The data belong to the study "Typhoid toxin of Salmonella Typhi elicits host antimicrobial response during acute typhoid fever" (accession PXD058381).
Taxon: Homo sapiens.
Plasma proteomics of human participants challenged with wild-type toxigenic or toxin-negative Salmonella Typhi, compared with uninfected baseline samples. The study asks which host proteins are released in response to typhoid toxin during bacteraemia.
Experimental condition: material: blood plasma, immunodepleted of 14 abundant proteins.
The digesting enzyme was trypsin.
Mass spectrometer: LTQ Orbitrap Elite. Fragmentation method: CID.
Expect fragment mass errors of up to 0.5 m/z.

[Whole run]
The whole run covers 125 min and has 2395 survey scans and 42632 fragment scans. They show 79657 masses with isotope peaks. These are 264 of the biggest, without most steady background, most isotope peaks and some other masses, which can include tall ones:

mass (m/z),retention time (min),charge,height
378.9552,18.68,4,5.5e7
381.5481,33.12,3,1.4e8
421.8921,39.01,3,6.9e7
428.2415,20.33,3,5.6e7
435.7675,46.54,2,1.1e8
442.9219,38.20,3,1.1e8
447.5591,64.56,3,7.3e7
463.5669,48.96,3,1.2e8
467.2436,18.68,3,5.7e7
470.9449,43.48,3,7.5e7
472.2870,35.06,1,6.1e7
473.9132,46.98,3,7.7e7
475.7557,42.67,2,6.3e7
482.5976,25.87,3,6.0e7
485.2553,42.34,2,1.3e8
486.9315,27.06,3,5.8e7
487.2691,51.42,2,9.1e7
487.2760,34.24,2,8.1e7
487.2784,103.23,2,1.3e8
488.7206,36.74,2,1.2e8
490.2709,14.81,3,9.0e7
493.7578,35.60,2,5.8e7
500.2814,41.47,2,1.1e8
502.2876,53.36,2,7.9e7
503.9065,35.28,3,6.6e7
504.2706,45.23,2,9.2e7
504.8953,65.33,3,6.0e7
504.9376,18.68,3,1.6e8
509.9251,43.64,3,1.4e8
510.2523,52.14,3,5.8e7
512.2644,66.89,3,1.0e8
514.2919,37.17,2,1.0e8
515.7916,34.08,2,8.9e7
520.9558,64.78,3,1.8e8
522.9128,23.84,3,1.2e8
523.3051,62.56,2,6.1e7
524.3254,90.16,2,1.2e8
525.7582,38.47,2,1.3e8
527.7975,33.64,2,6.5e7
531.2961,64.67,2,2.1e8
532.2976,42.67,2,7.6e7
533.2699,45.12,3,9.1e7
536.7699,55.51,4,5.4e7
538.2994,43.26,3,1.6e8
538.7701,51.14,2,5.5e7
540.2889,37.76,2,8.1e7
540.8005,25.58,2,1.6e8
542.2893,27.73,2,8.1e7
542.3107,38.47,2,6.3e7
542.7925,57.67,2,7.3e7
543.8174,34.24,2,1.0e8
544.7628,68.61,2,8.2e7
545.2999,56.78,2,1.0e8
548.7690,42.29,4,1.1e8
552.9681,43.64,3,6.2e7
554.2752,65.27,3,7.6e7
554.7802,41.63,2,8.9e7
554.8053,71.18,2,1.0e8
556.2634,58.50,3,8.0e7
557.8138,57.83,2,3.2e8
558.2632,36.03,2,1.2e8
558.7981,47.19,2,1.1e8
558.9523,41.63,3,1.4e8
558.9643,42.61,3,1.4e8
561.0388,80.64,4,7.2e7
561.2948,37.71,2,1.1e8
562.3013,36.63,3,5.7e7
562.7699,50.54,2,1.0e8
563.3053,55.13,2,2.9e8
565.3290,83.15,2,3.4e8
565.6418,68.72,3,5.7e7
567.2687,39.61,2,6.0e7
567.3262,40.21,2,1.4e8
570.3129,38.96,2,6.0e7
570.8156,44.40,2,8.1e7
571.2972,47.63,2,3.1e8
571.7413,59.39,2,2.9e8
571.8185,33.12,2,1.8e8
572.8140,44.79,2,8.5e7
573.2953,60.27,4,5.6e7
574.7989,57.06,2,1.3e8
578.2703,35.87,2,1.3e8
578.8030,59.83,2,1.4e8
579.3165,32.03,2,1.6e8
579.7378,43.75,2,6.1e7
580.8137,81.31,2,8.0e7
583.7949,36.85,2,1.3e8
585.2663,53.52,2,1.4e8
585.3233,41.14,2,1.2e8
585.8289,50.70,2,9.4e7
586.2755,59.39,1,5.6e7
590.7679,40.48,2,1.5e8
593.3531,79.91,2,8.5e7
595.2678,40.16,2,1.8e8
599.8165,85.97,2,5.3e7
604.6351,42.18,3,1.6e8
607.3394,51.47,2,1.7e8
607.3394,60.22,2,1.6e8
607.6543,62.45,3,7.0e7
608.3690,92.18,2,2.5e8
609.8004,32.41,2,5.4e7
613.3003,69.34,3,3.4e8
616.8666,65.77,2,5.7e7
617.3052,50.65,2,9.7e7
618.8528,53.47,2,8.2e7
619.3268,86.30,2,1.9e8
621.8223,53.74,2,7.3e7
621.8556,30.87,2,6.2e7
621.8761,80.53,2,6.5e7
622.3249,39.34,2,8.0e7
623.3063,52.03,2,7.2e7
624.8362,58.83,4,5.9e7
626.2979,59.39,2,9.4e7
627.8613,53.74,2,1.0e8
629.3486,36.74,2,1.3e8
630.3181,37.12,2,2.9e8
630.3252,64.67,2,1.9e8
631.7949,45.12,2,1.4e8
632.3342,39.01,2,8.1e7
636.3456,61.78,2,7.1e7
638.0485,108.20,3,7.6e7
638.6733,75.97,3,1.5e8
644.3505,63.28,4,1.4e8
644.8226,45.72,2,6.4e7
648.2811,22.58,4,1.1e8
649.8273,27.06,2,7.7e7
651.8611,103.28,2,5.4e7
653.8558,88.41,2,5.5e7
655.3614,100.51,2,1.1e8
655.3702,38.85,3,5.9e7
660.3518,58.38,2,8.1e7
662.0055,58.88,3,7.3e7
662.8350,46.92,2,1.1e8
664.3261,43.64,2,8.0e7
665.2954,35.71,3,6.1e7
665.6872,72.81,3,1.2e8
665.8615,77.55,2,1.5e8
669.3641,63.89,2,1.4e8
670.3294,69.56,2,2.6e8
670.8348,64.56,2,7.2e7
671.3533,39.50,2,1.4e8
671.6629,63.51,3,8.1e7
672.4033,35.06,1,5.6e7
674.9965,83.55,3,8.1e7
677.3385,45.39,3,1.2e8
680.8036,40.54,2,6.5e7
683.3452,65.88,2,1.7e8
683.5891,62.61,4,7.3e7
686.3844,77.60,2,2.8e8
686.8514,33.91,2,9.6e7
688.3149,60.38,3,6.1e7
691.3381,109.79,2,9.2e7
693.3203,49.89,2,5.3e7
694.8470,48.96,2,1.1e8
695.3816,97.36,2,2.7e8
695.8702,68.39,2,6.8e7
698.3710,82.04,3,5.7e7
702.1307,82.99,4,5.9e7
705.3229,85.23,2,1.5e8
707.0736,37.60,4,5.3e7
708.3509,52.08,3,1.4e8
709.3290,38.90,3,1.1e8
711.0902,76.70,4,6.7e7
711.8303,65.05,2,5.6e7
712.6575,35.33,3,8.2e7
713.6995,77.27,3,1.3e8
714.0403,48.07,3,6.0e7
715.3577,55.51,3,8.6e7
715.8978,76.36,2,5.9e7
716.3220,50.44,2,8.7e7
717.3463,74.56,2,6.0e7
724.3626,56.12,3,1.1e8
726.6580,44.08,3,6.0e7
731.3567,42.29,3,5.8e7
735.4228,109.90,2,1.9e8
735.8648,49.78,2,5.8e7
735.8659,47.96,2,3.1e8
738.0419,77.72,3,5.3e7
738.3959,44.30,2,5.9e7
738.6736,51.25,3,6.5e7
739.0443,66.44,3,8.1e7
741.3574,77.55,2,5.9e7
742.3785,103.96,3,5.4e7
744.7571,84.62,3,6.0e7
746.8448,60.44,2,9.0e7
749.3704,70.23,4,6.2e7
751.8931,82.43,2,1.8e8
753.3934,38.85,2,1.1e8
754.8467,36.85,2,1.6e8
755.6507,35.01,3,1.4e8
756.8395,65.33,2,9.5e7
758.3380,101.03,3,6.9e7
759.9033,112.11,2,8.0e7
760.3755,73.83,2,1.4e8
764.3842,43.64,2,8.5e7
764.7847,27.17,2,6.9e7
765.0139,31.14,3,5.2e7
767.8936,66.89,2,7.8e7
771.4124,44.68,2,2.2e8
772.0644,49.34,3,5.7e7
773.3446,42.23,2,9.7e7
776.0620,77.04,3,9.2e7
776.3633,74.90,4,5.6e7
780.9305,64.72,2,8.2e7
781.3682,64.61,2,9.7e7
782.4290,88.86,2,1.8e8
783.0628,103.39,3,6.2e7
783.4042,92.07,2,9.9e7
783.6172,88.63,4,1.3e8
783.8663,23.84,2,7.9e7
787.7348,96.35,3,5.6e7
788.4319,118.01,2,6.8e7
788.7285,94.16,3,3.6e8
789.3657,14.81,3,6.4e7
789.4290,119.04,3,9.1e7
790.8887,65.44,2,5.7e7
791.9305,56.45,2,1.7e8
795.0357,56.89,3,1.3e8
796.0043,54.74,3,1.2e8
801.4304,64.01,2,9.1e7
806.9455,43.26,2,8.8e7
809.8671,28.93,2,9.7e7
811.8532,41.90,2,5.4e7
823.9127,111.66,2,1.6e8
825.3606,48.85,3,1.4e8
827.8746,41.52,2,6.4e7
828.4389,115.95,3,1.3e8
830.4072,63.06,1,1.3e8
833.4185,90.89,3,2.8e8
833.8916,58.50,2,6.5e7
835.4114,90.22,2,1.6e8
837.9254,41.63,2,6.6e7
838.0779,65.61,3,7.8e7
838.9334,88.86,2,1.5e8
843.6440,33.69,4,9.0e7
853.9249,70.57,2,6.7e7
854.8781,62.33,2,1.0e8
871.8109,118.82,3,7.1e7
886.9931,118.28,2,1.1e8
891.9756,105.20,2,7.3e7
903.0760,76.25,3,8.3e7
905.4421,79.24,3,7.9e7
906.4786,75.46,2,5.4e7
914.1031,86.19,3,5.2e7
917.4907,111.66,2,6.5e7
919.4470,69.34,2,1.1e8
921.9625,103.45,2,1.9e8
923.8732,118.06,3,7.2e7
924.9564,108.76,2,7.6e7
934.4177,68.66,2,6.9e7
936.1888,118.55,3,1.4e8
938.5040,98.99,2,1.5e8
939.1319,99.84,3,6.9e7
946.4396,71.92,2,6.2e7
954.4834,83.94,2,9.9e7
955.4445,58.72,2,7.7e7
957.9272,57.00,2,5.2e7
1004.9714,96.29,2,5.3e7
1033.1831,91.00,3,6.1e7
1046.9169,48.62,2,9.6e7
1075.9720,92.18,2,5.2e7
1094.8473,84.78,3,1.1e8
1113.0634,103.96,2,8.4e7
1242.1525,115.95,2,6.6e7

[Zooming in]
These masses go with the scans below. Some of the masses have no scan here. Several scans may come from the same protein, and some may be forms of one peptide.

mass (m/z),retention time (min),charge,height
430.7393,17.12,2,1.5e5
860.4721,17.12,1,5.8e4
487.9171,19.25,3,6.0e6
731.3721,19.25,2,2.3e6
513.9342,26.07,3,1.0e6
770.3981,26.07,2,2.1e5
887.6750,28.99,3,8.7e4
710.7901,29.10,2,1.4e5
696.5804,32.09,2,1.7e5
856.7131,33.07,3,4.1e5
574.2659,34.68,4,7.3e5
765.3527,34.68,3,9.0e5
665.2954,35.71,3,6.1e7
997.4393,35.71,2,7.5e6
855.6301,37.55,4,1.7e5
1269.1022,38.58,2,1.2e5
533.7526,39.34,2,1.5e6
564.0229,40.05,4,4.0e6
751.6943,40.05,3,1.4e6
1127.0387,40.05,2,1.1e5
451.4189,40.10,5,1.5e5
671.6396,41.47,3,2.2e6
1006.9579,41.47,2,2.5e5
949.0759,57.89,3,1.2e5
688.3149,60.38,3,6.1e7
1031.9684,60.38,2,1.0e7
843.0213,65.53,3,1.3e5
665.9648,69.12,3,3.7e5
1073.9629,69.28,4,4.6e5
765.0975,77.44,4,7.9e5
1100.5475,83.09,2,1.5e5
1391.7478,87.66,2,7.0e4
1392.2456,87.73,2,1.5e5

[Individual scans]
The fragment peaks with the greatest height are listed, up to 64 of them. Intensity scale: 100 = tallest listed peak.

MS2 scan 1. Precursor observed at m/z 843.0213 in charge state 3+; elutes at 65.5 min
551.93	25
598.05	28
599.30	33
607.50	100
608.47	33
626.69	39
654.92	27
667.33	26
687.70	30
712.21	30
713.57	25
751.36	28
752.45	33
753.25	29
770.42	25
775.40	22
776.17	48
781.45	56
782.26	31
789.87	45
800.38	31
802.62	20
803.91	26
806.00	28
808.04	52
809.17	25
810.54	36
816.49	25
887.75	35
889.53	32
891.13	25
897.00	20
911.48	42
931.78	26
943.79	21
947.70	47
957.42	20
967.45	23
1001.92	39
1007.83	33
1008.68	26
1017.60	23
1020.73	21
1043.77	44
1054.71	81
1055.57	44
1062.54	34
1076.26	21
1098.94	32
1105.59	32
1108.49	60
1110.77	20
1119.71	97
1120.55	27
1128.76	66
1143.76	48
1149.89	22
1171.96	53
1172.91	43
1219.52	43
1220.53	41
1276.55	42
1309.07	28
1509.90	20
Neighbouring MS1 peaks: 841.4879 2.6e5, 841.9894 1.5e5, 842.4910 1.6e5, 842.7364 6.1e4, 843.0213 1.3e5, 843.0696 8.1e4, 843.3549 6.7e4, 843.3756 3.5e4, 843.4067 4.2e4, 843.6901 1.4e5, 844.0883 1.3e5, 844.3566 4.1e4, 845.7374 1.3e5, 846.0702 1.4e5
Proposed peptide: not identified

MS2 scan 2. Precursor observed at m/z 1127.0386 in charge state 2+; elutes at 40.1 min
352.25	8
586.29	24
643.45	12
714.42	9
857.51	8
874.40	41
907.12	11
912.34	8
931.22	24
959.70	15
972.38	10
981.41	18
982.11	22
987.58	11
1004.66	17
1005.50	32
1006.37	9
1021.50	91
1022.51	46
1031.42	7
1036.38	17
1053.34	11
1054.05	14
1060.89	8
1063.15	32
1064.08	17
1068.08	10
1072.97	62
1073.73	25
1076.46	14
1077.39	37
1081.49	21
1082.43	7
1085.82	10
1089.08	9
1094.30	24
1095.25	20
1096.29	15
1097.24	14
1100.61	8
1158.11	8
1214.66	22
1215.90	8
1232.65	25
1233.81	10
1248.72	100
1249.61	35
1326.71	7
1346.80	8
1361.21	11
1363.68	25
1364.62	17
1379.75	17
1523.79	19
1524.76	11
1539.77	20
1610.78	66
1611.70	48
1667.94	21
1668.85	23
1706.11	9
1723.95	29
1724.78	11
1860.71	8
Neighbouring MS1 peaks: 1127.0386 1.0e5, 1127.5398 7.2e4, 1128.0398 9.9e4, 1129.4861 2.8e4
Proposed peptide: KYTHLSC[Carbamidomethyl]DKVFC[Carbamidomethyl]QPWQR [99%]
Source protein: Complement factor I (CFI, P05156)
Fragment annotation:
- 586.29: y(4)
- 714.42: y(5) +Q
- 874.40: y(6) +C[Carbamidomethyl]
- 1021.50: y(7) +F
- 1248.72: y(9) +KV
- 1363.68: y(10) +D
- 1523.79: y(11) +C[Carbamidomethyl]
- 1610.78: y(12) +S
- 1723.95: y(13) +L
- 931.22: y(14)++ +H
- 1063.15: y(16)++ +YT
- 643.45: b(5)
- 1005.50: b(8) +SC[Carbamidomethyl]D
- 1232.65: b(10) +KV
- 1379.75: b(11) +F
- 1539.77: b(12) +C[Carbamidomethyl]
- 1667.94: b(13) +Q
- 857.51: y(6)-NH3
- 1054.05: y(16)-H2O++
- 987.58: b(8)-H2O
- 1214.66: b(10)-H2O
- 1006.37: b(8) isotope
- 1022.51: y(7) isotope
- 1233.81: b(10) isotope
- 1249.61: y(9) isotope
- 1364.62: y(10) isotope
- 1524.76: y(11) isotope
- 1611.70: y(12) isotope
- 1668.85: b(13) isotope
- 1724.78: y(13) isotope

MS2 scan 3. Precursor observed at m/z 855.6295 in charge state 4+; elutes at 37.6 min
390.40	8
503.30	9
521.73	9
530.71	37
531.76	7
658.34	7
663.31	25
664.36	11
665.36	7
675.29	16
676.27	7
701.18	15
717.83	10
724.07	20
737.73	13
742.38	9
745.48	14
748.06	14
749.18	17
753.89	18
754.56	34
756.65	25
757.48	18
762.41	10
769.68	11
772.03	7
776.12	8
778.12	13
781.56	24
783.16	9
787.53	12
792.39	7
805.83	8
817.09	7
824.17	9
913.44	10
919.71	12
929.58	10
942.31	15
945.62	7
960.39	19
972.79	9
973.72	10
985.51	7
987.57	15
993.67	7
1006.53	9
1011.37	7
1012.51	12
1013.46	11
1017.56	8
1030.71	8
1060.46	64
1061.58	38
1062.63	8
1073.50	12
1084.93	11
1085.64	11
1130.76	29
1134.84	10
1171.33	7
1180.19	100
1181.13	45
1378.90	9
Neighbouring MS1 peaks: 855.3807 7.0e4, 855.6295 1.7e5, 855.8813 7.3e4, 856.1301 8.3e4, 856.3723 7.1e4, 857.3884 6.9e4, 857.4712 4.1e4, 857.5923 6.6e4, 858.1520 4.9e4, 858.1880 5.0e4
Proposed peptide: ANKQVC[Carbamidomethyl]TDINEC[Carbamidomethyl]ETGQHNC[Carbamidomethyl]VPNSVC[Carbamidomethyl]INTR via the M+1 peak [70%]; ANKQVC[Carbamidomethyl]TDINEC[Carbamidomethyl]ETGQHN[Deamidated]C[Carbamidomethyl]VPNSVC[Carbamidomethyl]INTR [10%]
Deamidation and a 13C precursor both add about 1 Da.
Source protein: Cartilage oligomeric matrix protein (COMP, P49747), if the peptide is right
Fragment annotation, taking the likeliest candidate:
- 390.40: y(3) +NTR
- 503.30: y(4) +I
- 663.31: y(5) +C[Carbamidomethyl]
- 762.41: y(6) +V
- 1060.46: y(9) +PNS
- 530.71: y(9)++
- 1073.50: y(18)++
- 701.18: b(6)
- 1130.76: b(19)++
- 1180.19: b(20)++ +V
- 1378.90: b(24)++
- 1012.51: b(9)-H2O
- 664.36: y(5) isotope
- 1061.58: y(9) isotope

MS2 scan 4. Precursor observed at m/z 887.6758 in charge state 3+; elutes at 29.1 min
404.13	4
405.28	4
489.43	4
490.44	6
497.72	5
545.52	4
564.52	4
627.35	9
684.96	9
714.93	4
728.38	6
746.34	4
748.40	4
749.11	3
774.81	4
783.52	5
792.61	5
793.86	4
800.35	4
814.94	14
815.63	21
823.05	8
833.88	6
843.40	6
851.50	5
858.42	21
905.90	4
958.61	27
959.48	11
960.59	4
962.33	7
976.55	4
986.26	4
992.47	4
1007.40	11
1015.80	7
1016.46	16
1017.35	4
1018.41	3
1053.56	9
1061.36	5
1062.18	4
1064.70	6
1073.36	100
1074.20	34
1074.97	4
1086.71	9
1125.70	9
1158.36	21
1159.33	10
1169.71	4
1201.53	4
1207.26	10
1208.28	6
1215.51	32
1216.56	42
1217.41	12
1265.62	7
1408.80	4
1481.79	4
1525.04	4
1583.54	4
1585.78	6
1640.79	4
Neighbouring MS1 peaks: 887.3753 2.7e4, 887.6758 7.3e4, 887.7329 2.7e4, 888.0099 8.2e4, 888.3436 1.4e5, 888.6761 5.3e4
Proposed peptide: AC[Carbamidomethyl]DGINDC[Carbamidomethyl]GDQSDELC[Carbamidomethyl]C[Carbamidomethyl]KAC[Carbamidomethyl]QGK [99%]
Source protein: Complement factor I (CFI, P05156)
Fragment annotation:
- 851.50: y(7)
- 627.35: y(10)++ +ELC[Carbamidomethyl]
- 684.96: y(11)++ +D
- 1583.54: y(13) +QS
- 792.61: y(13)++
- 958.61: y(16)++ +C[Carbamidomethyl]GD
- 1015.80: y(17)++ +D
- 1073.36: y(18)++ +N
- 1158.36: y(20)++ +GI
- 1215.51: y(21)++ +D
- 404.13: b(4)
- 746.34: b(7) +IND
- 905.90: b(16)++
- 1061.36: b(10)-NH3
- 1062.18: b(10)-NH3 isotope

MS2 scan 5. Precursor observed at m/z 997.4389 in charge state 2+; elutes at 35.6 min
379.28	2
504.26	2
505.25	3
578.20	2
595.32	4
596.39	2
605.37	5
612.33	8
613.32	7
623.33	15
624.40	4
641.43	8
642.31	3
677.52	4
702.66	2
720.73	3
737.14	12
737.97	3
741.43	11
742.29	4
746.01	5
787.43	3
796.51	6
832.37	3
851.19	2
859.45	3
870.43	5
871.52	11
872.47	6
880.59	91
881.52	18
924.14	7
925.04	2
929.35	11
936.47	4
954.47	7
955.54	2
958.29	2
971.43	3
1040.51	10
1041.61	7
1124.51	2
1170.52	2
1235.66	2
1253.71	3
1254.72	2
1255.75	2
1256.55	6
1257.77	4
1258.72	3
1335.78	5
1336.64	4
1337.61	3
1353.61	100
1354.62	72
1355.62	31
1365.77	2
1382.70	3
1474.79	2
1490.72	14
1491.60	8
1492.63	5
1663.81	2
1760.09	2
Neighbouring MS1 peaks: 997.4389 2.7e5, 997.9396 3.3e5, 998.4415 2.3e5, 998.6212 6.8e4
Proposed peptide: FSPATHPSEGLEENYC[Carbamidomethyl]R [99%]
Source protein: Plasminogen (PLG, P00747)
Fragment annotation:
- 612.33: y(4)
- 741.43: y(5) +E
- 870.43: y(6) +E
- 1040.51: y(8) +GL
- 1256.55: y(10) +SE
- 1353.61: y(11) +P
- 677.52: y(11)++
- 1490.72: y(12) +H
- 746.01: y(12)++
- 796.51: y(13)++ +T
- 880.59: y(15)++ +PA
- 924.14: y(16)++ +S
- 504.26: b(5)
- 641.43: b(6) +H
- 954.47: b(9) +PSE
- 1124.51: b(11) +GL
- 1253.71: b(12) +E
- 1382.70: b(13) +E
- 595.32: y(4)-NH3
- 1335.78: y(11)-H2O
- 737.14: y(12)-H2O++
- 787.43: y(13)-H2O++
- 871.52: y(15)-H2O++
- 623.33: b(6)-H2O
- 936.47: b(9)-H2O
- 1235.66: b(12)-H2O
- 596.39: y(4)-NH3 isotope
- 624.40: b(6)-H2O isotope
- 642.31: b(6) isotope
- 742.29: y(5) isotope
- 955.54: b(9) isotope
- 1041.61: y(8) isotope
- 1254.72: b(12) isotope
- 1354.62: y(11) isotope
- 1491.60: y(12) isotope

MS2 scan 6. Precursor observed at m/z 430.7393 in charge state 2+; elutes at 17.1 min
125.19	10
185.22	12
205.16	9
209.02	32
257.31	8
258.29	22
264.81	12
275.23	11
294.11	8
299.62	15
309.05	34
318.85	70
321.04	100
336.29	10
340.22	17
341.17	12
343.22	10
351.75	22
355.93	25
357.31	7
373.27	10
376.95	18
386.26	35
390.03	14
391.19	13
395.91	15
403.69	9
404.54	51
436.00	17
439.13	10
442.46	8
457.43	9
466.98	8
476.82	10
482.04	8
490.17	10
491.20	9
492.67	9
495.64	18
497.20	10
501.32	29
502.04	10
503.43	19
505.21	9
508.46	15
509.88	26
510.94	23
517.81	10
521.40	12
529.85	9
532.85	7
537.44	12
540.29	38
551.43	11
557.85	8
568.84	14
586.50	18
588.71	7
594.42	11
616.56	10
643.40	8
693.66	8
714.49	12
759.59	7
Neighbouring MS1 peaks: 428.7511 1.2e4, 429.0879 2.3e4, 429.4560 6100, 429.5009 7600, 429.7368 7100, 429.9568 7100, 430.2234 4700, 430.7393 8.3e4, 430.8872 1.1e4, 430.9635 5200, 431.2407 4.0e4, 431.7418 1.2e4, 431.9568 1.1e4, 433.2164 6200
Proposed peptide: EDLVEKK [98%]
Source protein: Complement factor I (CFI, P05156)
Fragment annotation:
- 275.23: y(2) +KK
- 404.54: y(3) +E
- 503.43: y(4) +V
- 616.56: y(5) +L
- 309.05: y(5)++
- 457.43: b(4)
- 586.50: b(5) +E
- 714.49: b(6) +K
- 257.31: y(2)-H2O
- 357.31: y(6)-H2O++
- 340.22: b(3)-H2O

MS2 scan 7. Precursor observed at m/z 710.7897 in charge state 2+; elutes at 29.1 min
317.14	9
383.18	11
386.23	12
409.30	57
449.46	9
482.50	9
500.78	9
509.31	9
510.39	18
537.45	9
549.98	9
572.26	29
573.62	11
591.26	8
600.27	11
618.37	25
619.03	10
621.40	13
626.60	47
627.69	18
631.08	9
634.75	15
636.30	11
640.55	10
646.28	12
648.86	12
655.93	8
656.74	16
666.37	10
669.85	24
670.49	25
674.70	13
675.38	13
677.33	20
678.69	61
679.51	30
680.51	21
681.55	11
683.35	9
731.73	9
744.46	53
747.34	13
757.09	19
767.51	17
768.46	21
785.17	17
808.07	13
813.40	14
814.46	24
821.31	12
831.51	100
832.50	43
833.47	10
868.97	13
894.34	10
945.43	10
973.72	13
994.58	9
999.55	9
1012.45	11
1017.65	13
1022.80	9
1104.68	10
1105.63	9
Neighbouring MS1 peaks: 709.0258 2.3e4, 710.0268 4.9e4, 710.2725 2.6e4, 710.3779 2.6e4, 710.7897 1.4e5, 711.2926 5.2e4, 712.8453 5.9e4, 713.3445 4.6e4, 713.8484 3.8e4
Proposed peptide: [Formyl]-C[Carbamidomethyl]QSWSSM[Oxidation]TPHR [85%]
Source protein: Plasminogen (PLG, P00747) (or a close relative)
Fragment annotation:
- 409.30: y(3) +PHR
- 510.39: y(4) +T
- 744.46: y(6) +SM[Oxidation]
- 831.51: y(7) +S
- 1017.65: y(8) +W
- 509.31: y(8)++
- 1104.68: y(9) +S
- 317.14: b(2) +[Formyl]-C[Carbamidomethyl]Q
- 677.33: b(5) +SWS
- 1012.45: b(8) +SM[Oxidation]T
- 814.46: y(7)-NH3
- 999.55: y(8)-H2O
- 386.23: b(3)-H2O
- 572.26: b(4)-H2O
- 747.34: b(6)-NH3
- 894.34: b(7)-NH3
- 832.50: y(7) isotope
- 1105.63: y(9) isotope

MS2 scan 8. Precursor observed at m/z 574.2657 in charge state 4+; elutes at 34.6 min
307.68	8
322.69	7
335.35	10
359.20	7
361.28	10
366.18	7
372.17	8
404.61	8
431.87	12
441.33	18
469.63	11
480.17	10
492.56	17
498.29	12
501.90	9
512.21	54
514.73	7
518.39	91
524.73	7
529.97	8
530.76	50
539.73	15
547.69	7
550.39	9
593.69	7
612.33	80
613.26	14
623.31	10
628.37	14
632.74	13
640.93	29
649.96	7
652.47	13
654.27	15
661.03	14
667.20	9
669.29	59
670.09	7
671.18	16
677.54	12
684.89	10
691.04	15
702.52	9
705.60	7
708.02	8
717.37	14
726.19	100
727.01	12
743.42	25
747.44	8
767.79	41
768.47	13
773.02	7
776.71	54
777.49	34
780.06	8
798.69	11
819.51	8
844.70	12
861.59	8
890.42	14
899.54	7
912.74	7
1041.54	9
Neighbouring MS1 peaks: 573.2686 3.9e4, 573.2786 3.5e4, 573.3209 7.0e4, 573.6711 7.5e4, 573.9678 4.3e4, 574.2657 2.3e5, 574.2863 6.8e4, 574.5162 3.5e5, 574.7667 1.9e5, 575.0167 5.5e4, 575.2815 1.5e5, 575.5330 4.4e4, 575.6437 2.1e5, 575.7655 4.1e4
Proposed peptide: HQKTPENYPNAGLTMNYC[Carbamidomethyl]R [99%]
Source protein: Plasminogen (PLG, P00747)
Fragment annotation:
- 335.35: y(2) +C[Carbamidomethyl]R
- 498.29: y(3) +Y
- 612.33: y(4) +N
- 743.42: y(5) +M
- 372.17: y(5)++
- 361.28: b(6)++
- 640.93: b(11)++
- 669.29: b(12)++ +G
- 726.19: b(13)++ +L
- 776.71: b(14)++ +T
- 518.39: b(14)+++
- 480.17: y(3)-H2O
- 613.26: y(4) isotope

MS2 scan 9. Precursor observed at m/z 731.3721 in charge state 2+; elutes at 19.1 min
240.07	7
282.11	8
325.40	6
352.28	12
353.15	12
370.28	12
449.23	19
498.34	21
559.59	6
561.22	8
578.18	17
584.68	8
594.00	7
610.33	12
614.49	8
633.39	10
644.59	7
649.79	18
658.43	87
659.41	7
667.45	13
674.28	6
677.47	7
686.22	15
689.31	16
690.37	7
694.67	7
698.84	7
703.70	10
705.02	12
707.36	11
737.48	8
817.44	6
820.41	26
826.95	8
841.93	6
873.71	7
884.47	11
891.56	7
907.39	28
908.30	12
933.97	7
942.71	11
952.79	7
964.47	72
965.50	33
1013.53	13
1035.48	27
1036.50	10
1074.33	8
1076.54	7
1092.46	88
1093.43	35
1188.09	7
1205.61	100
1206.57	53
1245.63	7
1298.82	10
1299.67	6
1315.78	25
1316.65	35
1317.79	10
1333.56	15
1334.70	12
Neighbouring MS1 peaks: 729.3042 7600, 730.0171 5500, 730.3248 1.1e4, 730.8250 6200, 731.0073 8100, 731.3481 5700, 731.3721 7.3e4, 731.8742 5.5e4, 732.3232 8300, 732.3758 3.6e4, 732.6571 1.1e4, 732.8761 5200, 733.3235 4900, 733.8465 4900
Proposed peptide: KQLGAGSIEEC[Carbamidomethyl]AAK [99%]
Source protein: Plasminogen (PLG, P00747)
Fragment annotation:
- 449.23: y(4)
- 578.18: y(5) +E
- 707.36: y(6) +E
- 820.41: y(7) +I
- 907.39: y(8) +S
- 964.47: y(9) +G
- 1035.48: y(10) +A
- 1092.46: y(11) +G
- 1205.61: y(12) +L
- 1333.56: y(13) +Q
- 667.45: y(13)++
- 370.28: b(3) +KQL
- 498.34: b(5) +GA
- 884.47: b(9)
- 1013.53: b(10) +E
- 1315.78: b(13) +C[Carbamidomethyl]AA
- 561.22: y(5)-NH3
- 689.31: y(6)-H2O
- 1316.65: y(13)-NH3
- 240.07: b(2)-NH3
- 352.28: b(3)-H2O
- 353.15: b(3)-NH3
- 737.48: b(8)-H2O
- 658.43: b(13)++ or y(13)-H2O++
- 908.30: y(8) isotope
- 965.50: y(9) isotope
- 1036.50: y(10) isotope
- 1093.43: y(11) isotope
- 1206.57: y(12) isotope
- 1317.79: y(13)-NH3 isotope
- 1334.70: y(13) isotope

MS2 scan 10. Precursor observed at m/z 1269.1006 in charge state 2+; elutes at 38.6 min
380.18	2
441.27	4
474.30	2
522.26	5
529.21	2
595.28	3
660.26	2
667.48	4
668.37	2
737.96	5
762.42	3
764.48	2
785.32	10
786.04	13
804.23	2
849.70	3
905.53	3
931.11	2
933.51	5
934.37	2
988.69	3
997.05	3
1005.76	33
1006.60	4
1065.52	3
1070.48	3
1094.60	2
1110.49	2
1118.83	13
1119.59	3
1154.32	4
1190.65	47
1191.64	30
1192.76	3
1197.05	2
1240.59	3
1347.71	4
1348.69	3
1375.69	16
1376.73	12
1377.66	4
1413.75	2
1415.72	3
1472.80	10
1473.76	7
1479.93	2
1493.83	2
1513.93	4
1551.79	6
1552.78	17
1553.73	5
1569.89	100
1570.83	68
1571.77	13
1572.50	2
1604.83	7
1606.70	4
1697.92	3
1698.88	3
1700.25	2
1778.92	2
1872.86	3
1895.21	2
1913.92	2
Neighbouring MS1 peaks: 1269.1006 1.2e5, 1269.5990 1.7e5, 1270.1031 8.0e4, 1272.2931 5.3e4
Proposed peptide: no confident match

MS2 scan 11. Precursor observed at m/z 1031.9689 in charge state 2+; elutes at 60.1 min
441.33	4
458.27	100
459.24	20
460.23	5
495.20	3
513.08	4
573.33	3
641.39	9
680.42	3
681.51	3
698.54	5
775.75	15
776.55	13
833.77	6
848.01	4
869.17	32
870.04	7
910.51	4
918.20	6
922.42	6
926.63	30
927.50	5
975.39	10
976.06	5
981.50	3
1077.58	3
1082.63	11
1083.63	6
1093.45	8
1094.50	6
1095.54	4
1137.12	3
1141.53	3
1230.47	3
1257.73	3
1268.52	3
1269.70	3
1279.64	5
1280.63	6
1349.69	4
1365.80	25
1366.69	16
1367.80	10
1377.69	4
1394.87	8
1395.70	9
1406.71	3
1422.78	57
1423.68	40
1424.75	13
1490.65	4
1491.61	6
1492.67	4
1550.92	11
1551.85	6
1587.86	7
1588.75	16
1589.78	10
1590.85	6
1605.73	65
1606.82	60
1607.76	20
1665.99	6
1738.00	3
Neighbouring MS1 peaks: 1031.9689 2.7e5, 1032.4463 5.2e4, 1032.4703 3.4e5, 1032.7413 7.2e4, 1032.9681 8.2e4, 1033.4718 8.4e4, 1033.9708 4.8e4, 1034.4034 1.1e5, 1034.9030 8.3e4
Proposed peptide: NPDADKGPWC[Carbamidomethyl]FTTDPSVR [99%]
Source protein: Plasminogen (PLG, P00747)
Fragment annotation:
- 458.27: y(4)
- 573.33: y(5) +D
- 922.42: y(8) +FTT
- 1082.63: y(9) +C[Carbamidomethyl]
- 1365.80: y(11) +PW
- 1422.78: y(12) +G
- 1550.92: y(13) +K
- 1665.99: y(14) +D
- 833.77: y(14)++
- 869.17: y(15)++ +A
- 926.63: y(16)++ +D
- 975.39: y(17)++ +P
- 641.39: b(6)
- 698.54: b(7) +G
- 981.50: b(9) +PW
- 1141.53: b(10) +C[Carbamidomethyl]
- 1490.65: b(13) +FTT
- 1605.73: b(14) +D
- 441.33: y(4)-NH3
- 495.20: b(5)-H2O
- 680.42: b(7)-H2O
- 1587.86: b(14)-H2O
- 1588.75: b(14)-NH3
- 775.75: y(7) or y(13)++
- 459.24: y(4) isotope
- 1083.63: y(9) isotope
- 1366.69: y(11) isotope
- 1423.68: y(12) isotope
- 1551.85: y(13) isotope
- 1589.78: b(14)-NH3 isotope
- 1606.82: b(14) isotope

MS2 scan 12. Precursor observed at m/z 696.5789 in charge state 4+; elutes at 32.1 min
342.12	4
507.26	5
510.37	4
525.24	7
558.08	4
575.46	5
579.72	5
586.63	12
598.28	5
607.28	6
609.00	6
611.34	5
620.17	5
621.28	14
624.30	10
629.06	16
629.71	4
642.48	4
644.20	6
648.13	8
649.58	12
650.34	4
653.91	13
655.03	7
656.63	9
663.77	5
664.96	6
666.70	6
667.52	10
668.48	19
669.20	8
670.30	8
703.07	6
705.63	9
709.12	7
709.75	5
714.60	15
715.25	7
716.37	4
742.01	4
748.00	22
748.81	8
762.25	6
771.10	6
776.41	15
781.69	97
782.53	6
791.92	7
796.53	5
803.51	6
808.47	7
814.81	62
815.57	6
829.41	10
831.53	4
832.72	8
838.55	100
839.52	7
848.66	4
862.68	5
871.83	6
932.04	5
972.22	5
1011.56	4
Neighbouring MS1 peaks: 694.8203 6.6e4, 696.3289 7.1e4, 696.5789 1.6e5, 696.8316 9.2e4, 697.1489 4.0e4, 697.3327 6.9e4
Proposed peptide: GNVAVTVSGHTC[Carbamidomethyl]QHWSAQTPHTHN[Deamidated]R [50%]; GNVAVTVSGHTC[Carbamidomethyl]QHWSAQTPHTHNR via the M+1 peak [35%]; GN[Deamidated]VAVTVSGHTC[Carbamidomethyl]QHWSAQTPHTHNR [5%]
Source protein: Plasminogen (PLG, P00747)
Fragment annotation, taking the likeliest candidate:
- 762.25: y(6)
- 668.48: y(11)++
- 621.28: y(15)+++
- 781.69: y(20)+++
- 814.81: y(21)+++ +V
- 838.55: y(22)+++ +A
- 342.12: b(4)
- 656.63: b(13)++
- 1011.56: b(19)++
- 624.30: b(7)-NH3

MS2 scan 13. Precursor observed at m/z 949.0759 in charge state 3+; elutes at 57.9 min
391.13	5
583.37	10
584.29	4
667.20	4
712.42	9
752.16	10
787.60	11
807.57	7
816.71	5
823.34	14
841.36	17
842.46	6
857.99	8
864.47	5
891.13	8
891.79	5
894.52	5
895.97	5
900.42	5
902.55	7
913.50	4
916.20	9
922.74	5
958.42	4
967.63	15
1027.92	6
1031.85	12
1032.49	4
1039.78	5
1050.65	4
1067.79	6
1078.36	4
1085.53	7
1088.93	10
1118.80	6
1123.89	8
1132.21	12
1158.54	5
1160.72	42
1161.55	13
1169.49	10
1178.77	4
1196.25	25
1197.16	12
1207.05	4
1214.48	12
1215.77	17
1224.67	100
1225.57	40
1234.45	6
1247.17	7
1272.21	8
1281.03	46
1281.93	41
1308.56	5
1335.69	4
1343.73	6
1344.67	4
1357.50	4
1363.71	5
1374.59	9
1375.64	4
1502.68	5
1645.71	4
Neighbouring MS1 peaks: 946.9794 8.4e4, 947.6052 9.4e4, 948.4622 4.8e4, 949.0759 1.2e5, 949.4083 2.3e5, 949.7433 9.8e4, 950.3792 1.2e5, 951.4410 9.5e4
Proposed peptide: [Formyl]-KQLGAGSIEEC[Carbamidomethyl]AAKC[Carbamidomethyl]EEDEEFTC[Carbamidomethyl]R [80%]
Source protein: Plasminogen (PLG, P00747), if the peptide is right
Fragment annotation:
- 712.42: y(5)
- 841.36: y(6) +E
- 1085.53: y(8) +ED
- 1214.48: y(9) +E
- 1374.59: y(10) +C[Carbamidomethyl]
- 1502.68: y(11) +K
- 752.16: y(11)++
- 787.60: y(12)++ +A
- 967.63: y(15)++ +EC[Carbamidomethyl]A
- 1031.85: y(16)++ +E
- 1088.93: y(17)++ +I
- 1160.72: y(19)++ +GS
- 1196.25: y(20)++ +A
- 1224.67: y(21)++ +G
- 1281.03: y(22)++ +L
- 1343.73: b(13)
- 1067.79: b(19)++
- 1357.50: y(10)-NH3
- 958.42: y(15)-H2O++
- 1215.77: y(21)-H2O++
- 1272.21: y(22)-H2O++
- 807.57: b(15)-H2O++
- 1247.17: b(22)-H2O++
- 583.37: y(4) or b(6)
- 1132.21: y(18)++ or b(20)++
- 842.46: y(6) isotope
- 1344.67: b(13) isotope
- 1375.64: y(10) isotope

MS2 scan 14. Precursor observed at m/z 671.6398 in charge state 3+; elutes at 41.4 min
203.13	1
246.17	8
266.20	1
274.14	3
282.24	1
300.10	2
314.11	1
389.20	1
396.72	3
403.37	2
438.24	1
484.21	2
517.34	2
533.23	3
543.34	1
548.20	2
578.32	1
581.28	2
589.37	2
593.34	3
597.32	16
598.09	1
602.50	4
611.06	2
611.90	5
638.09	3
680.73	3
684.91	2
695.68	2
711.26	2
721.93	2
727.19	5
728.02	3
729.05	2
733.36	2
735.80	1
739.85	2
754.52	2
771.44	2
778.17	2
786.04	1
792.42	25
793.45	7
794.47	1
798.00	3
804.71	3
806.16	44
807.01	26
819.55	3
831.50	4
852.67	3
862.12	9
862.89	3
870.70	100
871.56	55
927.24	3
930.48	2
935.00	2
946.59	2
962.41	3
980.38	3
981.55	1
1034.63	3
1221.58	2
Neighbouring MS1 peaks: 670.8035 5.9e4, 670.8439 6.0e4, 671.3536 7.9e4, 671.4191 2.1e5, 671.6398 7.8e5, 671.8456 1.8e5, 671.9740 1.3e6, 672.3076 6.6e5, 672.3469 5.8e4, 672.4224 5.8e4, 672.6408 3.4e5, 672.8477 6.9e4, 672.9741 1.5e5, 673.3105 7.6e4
Proposed peptide: C[Carbamidomethyl]IEGTC[Carbamidomethyl]VC[Carbamidomethyl]KLPYQC[Carbamidomethyl]PK [99%]
Source protein: Complement factor I (CFI, P05156)
Fragment annotation:
- 792.42: y(6)
- 396.72: y(6)++
- 597.32: y(9)++ +C[Carbamidomethyl]KL
- 727.19: y(11)++ +C[Carbamidomethyl]V
- 806.16: y(13)++ +GT
- 870.70: y(14)++ +E
- 927.24: y(15)++ +I
- 274.14: b(2) +C[Carbamidomethyl]I
- 403.37: b(3) +E
- 980.38: b(8)
- 1221.58: b(10) +KL
- 962.41: b(8)-H2O
- 246.17: a(2)
- 533.23: a(5)
- 793.45: y(6) isotope
- 981.55: b(8) isotope

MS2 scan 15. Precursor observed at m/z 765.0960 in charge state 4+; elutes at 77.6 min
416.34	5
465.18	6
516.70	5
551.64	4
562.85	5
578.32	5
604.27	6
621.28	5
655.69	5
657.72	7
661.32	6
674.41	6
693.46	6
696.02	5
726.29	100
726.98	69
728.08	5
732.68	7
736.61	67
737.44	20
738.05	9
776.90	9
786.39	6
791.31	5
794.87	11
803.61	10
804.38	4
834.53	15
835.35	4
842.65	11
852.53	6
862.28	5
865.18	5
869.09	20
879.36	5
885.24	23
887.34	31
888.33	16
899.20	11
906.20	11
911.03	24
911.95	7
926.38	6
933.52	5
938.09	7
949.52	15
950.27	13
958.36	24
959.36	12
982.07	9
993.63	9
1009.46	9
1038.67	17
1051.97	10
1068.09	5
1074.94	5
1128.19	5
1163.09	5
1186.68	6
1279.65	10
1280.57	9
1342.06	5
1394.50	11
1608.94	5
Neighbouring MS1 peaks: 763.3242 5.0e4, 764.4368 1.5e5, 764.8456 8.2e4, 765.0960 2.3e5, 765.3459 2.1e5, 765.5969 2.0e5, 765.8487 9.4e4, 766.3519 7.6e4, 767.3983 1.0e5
Proposed peptide: NPDADKGPWC[Carbamidomethyl]FTTDPSVRWEYC[Carbamidomethyl]NLK via the M+1 peak [60%]; N[Deamidated]PDADKGPWC[Carbamidomethyl]FTTDPSVRWEYC[Carbamidomethyl]NLK [25%]
Deamidation and a 13C precursor both add about 1 Da.
Source protein: Plasminogen (PLG, P00747)
Fragment annotation, taking the likeliest candidate:
- 726.29: y(11)++
- 834.53: y(13)++ +TD
- 885.24: y(14)++ +T
- 958.36: y(15)++ +F
- 1038.67: y(16)++ +C[Carbamidomethyl]
- 887.34: y(21)+++
- 911.03: y(22)+++ +A
- 803.61: b(14)++
- 1342.06: b(22)++
- 949.52: y(15)-H2O++ or y(23)+++

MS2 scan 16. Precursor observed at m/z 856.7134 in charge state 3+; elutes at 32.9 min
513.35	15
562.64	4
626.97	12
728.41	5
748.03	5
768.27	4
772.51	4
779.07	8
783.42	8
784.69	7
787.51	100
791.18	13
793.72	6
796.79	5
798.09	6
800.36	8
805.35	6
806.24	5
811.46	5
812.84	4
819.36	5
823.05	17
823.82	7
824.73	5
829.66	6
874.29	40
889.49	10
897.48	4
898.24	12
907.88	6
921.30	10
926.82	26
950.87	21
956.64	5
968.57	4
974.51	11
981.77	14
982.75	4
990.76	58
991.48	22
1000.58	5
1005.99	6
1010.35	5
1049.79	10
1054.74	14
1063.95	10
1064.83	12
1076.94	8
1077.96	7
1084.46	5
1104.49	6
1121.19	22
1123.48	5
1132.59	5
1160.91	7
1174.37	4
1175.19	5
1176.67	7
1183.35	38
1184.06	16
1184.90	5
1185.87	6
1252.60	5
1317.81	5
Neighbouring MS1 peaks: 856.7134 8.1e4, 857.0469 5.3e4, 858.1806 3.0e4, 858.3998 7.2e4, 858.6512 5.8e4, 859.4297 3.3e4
Proposed peptide: TPENFPC[Carbamidomethyl]KNLDENYC[Carbamidomethyl]RNPDGK [90%]
Source protein: Plasminogen (PLG, P00747)
Fragment annotation:
- 1123.48: y(9)
- 1252.60: y(10) +E
- 626.97: y(10)++
- 798.09: y(13)++ +NLD
- 990.76: y(16)++ +PC[Carbamidomethyl]K
- 1063.95: y(17)++ +F
- 1121.19: y(18)++ +N
- 823.05: y(20)+++ +PE
- 974.51: b(8)
- 1076.94: b(17)++
- 1183.35: b(19)++ +PD
- 513.35: y(5)-NH3
- 991.48: y(8)-H2O

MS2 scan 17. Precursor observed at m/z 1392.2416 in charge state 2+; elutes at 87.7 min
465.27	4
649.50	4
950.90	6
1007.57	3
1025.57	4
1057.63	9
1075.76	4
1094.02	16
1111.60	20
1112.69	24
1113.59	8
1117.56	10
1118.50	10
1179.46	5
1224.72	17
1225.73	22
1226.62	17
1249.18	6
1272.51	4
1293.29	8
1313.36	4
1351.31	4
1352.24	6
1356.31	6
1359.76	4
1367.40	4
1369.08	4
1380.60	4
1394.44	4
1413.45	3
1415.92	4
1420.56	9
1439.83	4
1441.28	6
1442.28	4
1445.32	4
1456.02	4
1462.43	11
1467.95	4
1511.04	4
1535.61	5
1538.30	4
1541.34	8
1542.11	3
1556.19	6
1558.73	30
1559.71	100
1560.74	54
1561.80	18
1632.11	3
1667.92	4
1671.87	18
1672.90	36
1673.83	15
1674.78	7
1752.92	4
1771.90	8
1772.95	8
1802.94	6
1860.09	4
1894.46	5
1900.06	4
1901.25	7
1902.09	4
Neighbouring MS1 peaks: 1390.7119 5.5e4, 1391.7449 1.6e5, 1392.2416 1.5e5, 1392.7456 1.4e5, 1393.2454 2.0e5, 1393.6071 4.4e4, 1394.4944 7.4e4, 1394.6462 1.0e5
Proposed peptide: LSSPAVITDKVIPAC[Carbamidomethyl]LPSPN[Deamidated]YVVADR [40%]
Source protein: Plasminogen (PLG, P00747), if the peptide is right
Fragment annotation:
- 1118.50: y(10)
- 1559.71: y(14)
- 1672.90: y(15) +I
- 1771.90: y(16) +V
- 1900.06: y(17) +K
- 1111.60: b(11)
- 1224.72: b(12) +I
- 1560.74: y(14) isotope
- 1673.83: y(15) isotope
- 1772.95: y(16) isotope

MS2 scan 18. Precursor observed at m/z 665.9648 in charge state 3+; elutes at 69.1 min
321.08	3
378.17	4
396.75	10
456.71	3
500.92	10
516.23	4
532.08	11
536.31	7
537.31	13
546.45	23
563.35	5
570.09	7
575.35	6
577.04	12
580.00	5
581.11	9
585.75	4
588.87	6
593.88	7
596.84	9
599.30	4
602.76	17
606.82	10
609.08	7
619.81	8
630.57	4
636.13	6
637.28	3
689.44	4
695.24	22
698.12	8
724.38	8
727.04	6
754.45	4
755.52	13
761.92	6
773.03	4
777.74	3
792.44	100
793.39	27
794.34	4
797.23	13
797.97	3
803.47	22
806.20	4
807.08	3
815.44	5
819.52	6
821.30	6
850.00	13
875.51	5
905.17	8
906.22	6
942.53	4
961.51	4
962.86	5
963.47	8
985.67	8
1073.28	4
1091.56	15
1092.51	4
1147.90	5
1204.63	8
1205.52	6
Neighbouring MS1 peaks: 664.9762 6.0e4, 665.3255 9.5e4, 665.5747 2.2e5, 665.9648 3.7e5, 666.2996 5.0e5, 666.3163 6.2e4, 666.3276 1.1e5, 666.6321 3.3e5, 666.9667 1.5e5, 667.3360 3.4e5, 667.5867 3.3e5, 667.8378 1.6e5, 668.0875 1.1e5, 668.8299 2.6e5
Against scan 14, this peptide measures about 17.03 Da lighter. Recurring here: scan 14's y(6), y(6)++, y(11)++ and y(13)++. Moved by the same mass: that scan's b(8) to 963.47, b(10) to 1204.63.
Proposed peptide: C[Pyro-carbamidomethyl]IEGTC[Carbamidomethyl]VC[Carbamidomethyl]KLPYQC[Carbamidomethyl]PK [70%]
Source protein: Complement factor I (CFI, P05156), if the peptide is right
Fragment annotation:
- 695.24: y(5)
- 792.44: y(6) +P
- 396.75: y(6)++
- 727.04: y(11)++
- 777.74: y(12)++ +T
- 806.20: y(13)++ +G
- 803.47: b(7)
- 963.47: b(8) +C[Carbamidomethyl]
- 1091.56: b(9) +K
- 546.45: b(9)++
- 1204.63: b(10) +L
- 602.76: b(10)++
- 537.31: b(9)-H2O++
- 797.23: b(13)++ or y(13)-H2O++
- 793.39: y(6) isotope
- 1092.51: b(9) isotope
- 1205.52: b(10) isotope

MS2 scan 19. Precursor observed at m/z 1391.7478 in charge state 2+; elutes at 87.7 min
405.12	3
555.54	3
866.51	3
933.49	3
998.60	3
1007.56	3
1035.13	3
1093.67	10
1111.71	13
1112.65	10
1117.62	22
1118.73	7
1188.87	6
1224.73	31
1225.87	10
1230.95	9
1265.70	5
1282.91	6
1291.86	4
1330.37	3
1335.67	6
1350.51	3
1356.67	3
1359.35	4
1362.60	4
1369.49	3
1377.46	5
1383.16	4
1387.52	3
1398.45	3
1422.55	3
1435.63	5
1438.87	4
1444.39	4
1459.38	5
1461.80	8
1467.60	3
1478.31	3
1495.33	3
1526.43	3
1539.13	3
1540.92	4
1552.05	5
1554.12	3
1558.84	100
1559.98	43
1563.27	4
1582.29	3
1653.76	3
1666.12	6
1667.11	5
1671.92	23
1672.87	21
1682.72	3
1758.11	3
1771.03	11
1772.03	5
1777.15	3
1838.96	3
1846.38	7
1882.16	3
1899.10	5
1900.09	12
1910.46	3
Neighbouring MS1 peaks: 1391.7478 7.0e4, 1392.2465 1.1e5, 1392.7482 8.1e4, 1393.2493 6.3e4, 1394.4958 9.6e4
Proposed peptide: LSSPAVITDKVIPAC[Carbamidomethyl]LPSPNYVVADR [99%]
Source protein: Plasminogen (PLG, P00747)
Fragment annotation:
- 933.49: y(8)
- 1117.62: y(10) +PS
- 1230.95: y(11) +L
- 1461.80: y(13) +AC[Carbamidomethyl]
- 1558.84: y(14) +P
- 1671.92: y(15) +I
- 1771.03: y(16) +V
- 1899.10: y(17) +K
- 1007.56: y(18)++ +D
- 1291.86: y(24)++
- 1111.71: b(11)
- 1224.73: b(12) +I
- 1666.12: b(16)
- 1540.92: y(14)-H2O
- 1882.16: y(17)-NH3
- 866.51: b(9)-H2O
- 1093.67: b(11)-H2O
- 1112.65: b(11) isotope
- 1118.73: y(10) isotope
- 1225.87: b(12) isotope
- 1559.98: y(14) isotope
- 1667.11: b(16) isotope
- 1672.87: y(15) isotope
- 1772.03: y(16) isotope

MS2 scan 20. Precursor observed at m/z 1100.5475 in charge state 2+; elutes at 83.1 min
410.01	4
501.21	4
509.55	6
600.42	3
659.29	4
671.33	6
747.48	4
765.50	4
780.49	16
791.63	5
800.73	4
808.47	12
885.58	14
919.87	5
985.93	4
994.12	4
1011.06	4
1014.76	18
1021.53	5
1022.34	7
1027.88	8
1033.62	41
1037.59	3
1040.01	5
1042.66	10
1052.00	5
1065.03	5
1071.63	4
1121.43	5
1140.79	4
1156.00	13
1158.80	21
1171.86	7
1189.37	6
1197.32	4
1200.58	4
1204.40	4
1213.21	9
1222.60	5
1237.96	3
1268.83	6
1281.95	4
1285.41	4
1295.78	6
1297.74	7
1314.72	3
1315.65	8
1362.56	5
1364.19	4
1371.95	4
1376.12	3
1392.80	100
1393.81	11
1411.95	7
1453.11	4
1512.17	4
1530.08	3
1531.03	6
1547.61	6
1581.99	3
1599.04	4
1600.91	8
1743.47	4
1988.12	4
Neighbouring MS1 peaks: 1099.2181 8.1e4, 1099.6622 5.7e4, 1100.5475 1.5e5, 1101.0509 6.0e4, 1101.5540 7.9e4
Proposed peptide: [Formyl]-VVGGC[Carbamidomethyl]VAHPHSWPWQVSLR [85%]
Source protein: Plasminogen (PLG, P00747)
Fragment annotation:
- 885.58: y(7)
- 1071.63: y(8) +W
- 1158.80: y(9) +S
- 1295.78: y(10) +H
- 1392.80: y(11) +P
- 765.50: y(12)++ +H
- 1600.91: y(13) +A
- 501.21: b(5)
- 600.42: b(6) +V
- 671.33: b(7) +A
- 808.47: b(8) +H
- 1042.66: b(10) +PH
- 1315.65: b(12) +SW
- 1140.79: y(9)-H2O
- 1297.74: b(12)-H2O
- 780.49: a(8)
- 1393.81: y(11) isotope

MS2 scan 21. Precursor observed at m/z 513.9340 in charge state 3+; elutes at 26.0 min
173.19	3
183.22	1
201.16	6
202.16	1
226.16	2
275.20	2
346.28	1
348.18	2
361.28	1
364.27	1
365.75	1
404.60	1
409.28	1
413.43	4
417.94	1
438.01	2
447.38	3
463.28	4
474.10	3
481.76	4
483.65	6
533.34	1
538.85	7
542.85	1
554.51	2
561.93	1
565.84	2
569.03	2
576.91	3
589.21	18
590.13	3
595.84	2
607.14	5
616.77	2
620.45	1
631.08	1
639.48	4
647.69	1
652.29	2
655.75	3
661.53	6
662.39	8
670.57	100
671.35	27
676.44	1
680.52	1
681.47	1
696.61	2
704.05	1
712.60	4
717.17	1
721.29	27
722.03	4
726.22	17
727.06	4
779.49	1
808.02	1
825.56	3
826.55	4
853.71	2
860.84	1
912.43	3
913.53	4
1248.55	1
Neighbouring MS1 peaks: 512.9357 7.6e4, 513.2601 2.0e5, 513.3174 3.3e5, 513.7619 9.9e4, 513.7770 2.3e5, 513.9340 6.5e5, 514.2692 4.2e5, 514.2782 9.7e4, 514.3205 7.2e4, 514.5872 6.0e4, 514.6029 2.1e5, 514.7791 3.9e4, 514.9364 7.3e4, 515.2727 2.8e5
Proposed peptide: VTYTSQEDLVEKK [99%]
Source protein: Complement factor I (CFI, P05156)
Fragment annotation:
- 589.21: y(10)++
- 670.57: y(11)++ +Y
- 721.29: y(12)++ +T
- 201.16: b(2) +VT
- 661.53: y(11)-H2O++
- 173.19: a(2)

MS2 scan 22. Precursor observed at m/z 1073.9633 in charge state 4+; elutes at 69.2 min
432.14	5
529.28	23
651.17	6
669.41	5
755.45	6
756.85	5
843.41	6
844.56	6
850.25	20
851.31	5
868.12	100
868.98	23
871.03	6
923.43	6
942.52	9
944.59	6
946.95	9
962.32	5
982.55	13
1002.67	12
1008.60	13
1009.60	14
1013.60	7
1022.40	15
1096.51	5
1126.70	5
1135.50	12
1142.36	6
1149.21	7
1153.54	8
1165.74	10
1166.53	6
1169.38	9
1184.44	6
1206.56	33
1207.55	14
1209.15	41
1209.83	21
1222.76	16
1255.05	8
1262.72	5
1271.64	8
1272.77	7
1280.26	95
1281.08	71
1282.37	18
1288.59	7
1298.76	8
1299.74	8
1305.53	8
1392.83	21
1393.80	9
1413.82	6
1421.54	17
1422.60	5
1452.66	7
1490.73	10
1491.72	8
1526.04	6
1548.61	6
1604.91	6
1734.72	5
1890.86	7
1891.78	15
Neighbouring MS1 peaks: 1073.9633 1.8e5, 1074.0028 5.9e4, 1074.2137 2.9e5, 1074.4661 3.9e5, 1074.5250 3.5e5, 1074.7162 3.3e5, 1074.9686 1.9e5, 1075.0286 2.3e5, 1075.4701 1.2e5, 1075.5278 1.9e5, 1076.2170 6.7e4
Proposed peptide: not identified

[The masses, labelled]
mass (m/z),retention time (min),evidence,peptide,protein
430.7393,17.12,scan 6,EDLVEKK,CFI
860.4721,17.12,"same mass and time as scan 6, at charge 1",EDLVEKK,CFI
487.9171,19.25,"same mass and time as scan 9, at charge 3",KQLGAGSIEEC[Carbamidomethyl]AAK,PLG
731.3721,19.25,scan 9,KQLGAGSIEEC[Carbamidomethyl]AAK,PLG
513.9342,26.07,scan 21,VTYTSQEDLVEKK,CFI
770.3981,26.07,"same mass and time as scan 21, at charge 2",VTYTSQEDLVEKK,CFI
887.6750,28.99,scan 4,AC[Carbamidomethyl]DGINDC[Carbamidomethyl]GDQSDELC[Carbamidomethyl]C[Carbamidomethyl]KAC[Carbamidomethyl]QGK,CFI
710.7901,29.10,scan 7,[Formyl]-C[Carbamidomethyl]QSWSSM[Oxidation]TPHR,PLG (or a close relative)
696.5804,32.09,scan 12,GNVAVTVSGHTC[Carbamidomethyl]QHWSAQTPHTHN[Deamidated]R (modification uncertain),PLG
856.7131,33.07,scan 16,TPENFPC[Carbamidomethyl]KNLDENYC[Carbamidomethyl]RNPDGK,PLG
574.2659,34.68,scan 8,HQKTPENYPNAGLTMNYC[Carbamidomethyl]R,PLG
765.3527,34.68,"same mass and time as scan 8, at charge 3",HQKTPENYPNAGLTMNYC[Carbamidomethyl]R,PLG
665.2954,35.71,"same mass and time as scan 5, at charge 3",FSPATHPSEGLEENYC[Carbamidomethyl]R,PLG
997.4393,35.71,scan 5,FSPATHPSEGLEENYC[Carbamidomethyl]R,PLG
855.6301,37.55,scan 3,ANKQVC[Carbamidomethyl]TDINEC[Carbamidomethyl]ETGQHNC[Carbamidomethyl]VPNSVC[Carbamidomethyl]INTR via the M+1 peak (uncertain),"COMP, if the peptide is right"
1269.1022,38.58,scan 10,unlabelled,-
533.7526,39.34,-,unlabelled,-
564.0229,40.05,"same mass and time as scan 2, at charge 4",KYTHLSC[Carbamidomethyl]DKVFC[Carbamidomethyl]QPWQR,CFI
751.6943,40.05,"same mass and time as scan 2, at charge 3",KYTHLSC[Carbamidomethyl]DKVFC[Carbamidomethyl]QPWQR,CFI
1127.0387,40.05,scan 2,KYTHLSC[Carbamidomethyl]DKVFC[Carbamidomethyl]QPWQR,CFI
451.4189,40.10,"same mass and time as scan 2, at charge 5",KYTHLSC[Carbamidomethyl]DKVFC[Carbamidomethyl]QPWQR,CFI
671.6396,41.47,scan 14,C[Carbamidomethyl]IEGTC[Carbamidomethyl]VC[Carbamidomethyl]KLPYQC[Carbamidomethyl]PK,CFI
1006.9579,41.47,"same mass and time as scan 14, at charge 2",C[Carbamidomethyl]IEGTC[Carbamidomethyl]VC[Carbamidomethyl]KLPYQC[Carbamidomethyl]PK,CFI
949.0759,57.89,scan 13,[Formyl]-KQLGAGSIEEC[Carbamidomethyl]AAKC[Carbamidomethyl]EEDEEFTC[Carbamidomethyl]R (uncertain),"PLG, if the peptide is right"
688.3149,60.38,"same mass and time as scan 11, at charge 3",NPDADKGPWC[Carbamidomethyl]FTTDPSVR,PLG
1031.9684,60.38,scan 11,NPDADKGPWC[Carbamidomethyl]FTTDPSVR,PLG
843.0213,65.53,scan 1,unlabelled,-
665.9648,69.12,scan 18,C[Pyro-carbamidomethyl]IEGTC[Carbamidomethyl]VC[Carbamidomethyl]KLPYQC[Carbamidomethyl]PK (uncertain),"CFI, if the peptide is right"
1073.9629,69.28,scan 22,unlabelled,-
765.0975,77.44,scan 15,NPDADKGPWC[Carbamidomethyl]FTTDPSVRWEYC[Carbamidomethyl]NLK via the M+1 peak (uncertain),PLG
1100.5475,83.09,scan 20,[Formyl]-VVGGC[Carbamidomethyl]VAHPHSWPWQVSLR,PLG
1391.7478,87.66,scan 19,LSSPAVITDKVIPAC[Carbamidomethyl]LPSPNYVVADR,PLG
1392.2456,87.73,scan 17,LSSPAVITDKVIPAC[Carbamidomethyl]LPSPN[Deamidated]YVVADR (only a guess),"PLG, if the peptide is right"

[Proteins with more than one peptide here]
- Scans 2, 4, 6, 14 and 21: 5 peptides of Complement factor I (CFI, P05156). These scans cover residues 20-32, 37-69 and 240-262 of its 583 residues. Scan 18 may belong here too.
- Scans 5, 7, 8, 9, 11, 12, 15, 16, 19 and 20: 10 peptides of Plasminogen (PLG, P00747). These scans cover residues 39-52, 137-153, 285-330, 398-452, 581-599 and 671-696 of its 810 residues. 1 of the peptides could also come from a close relative. Scans 13 and 17 may belong here too.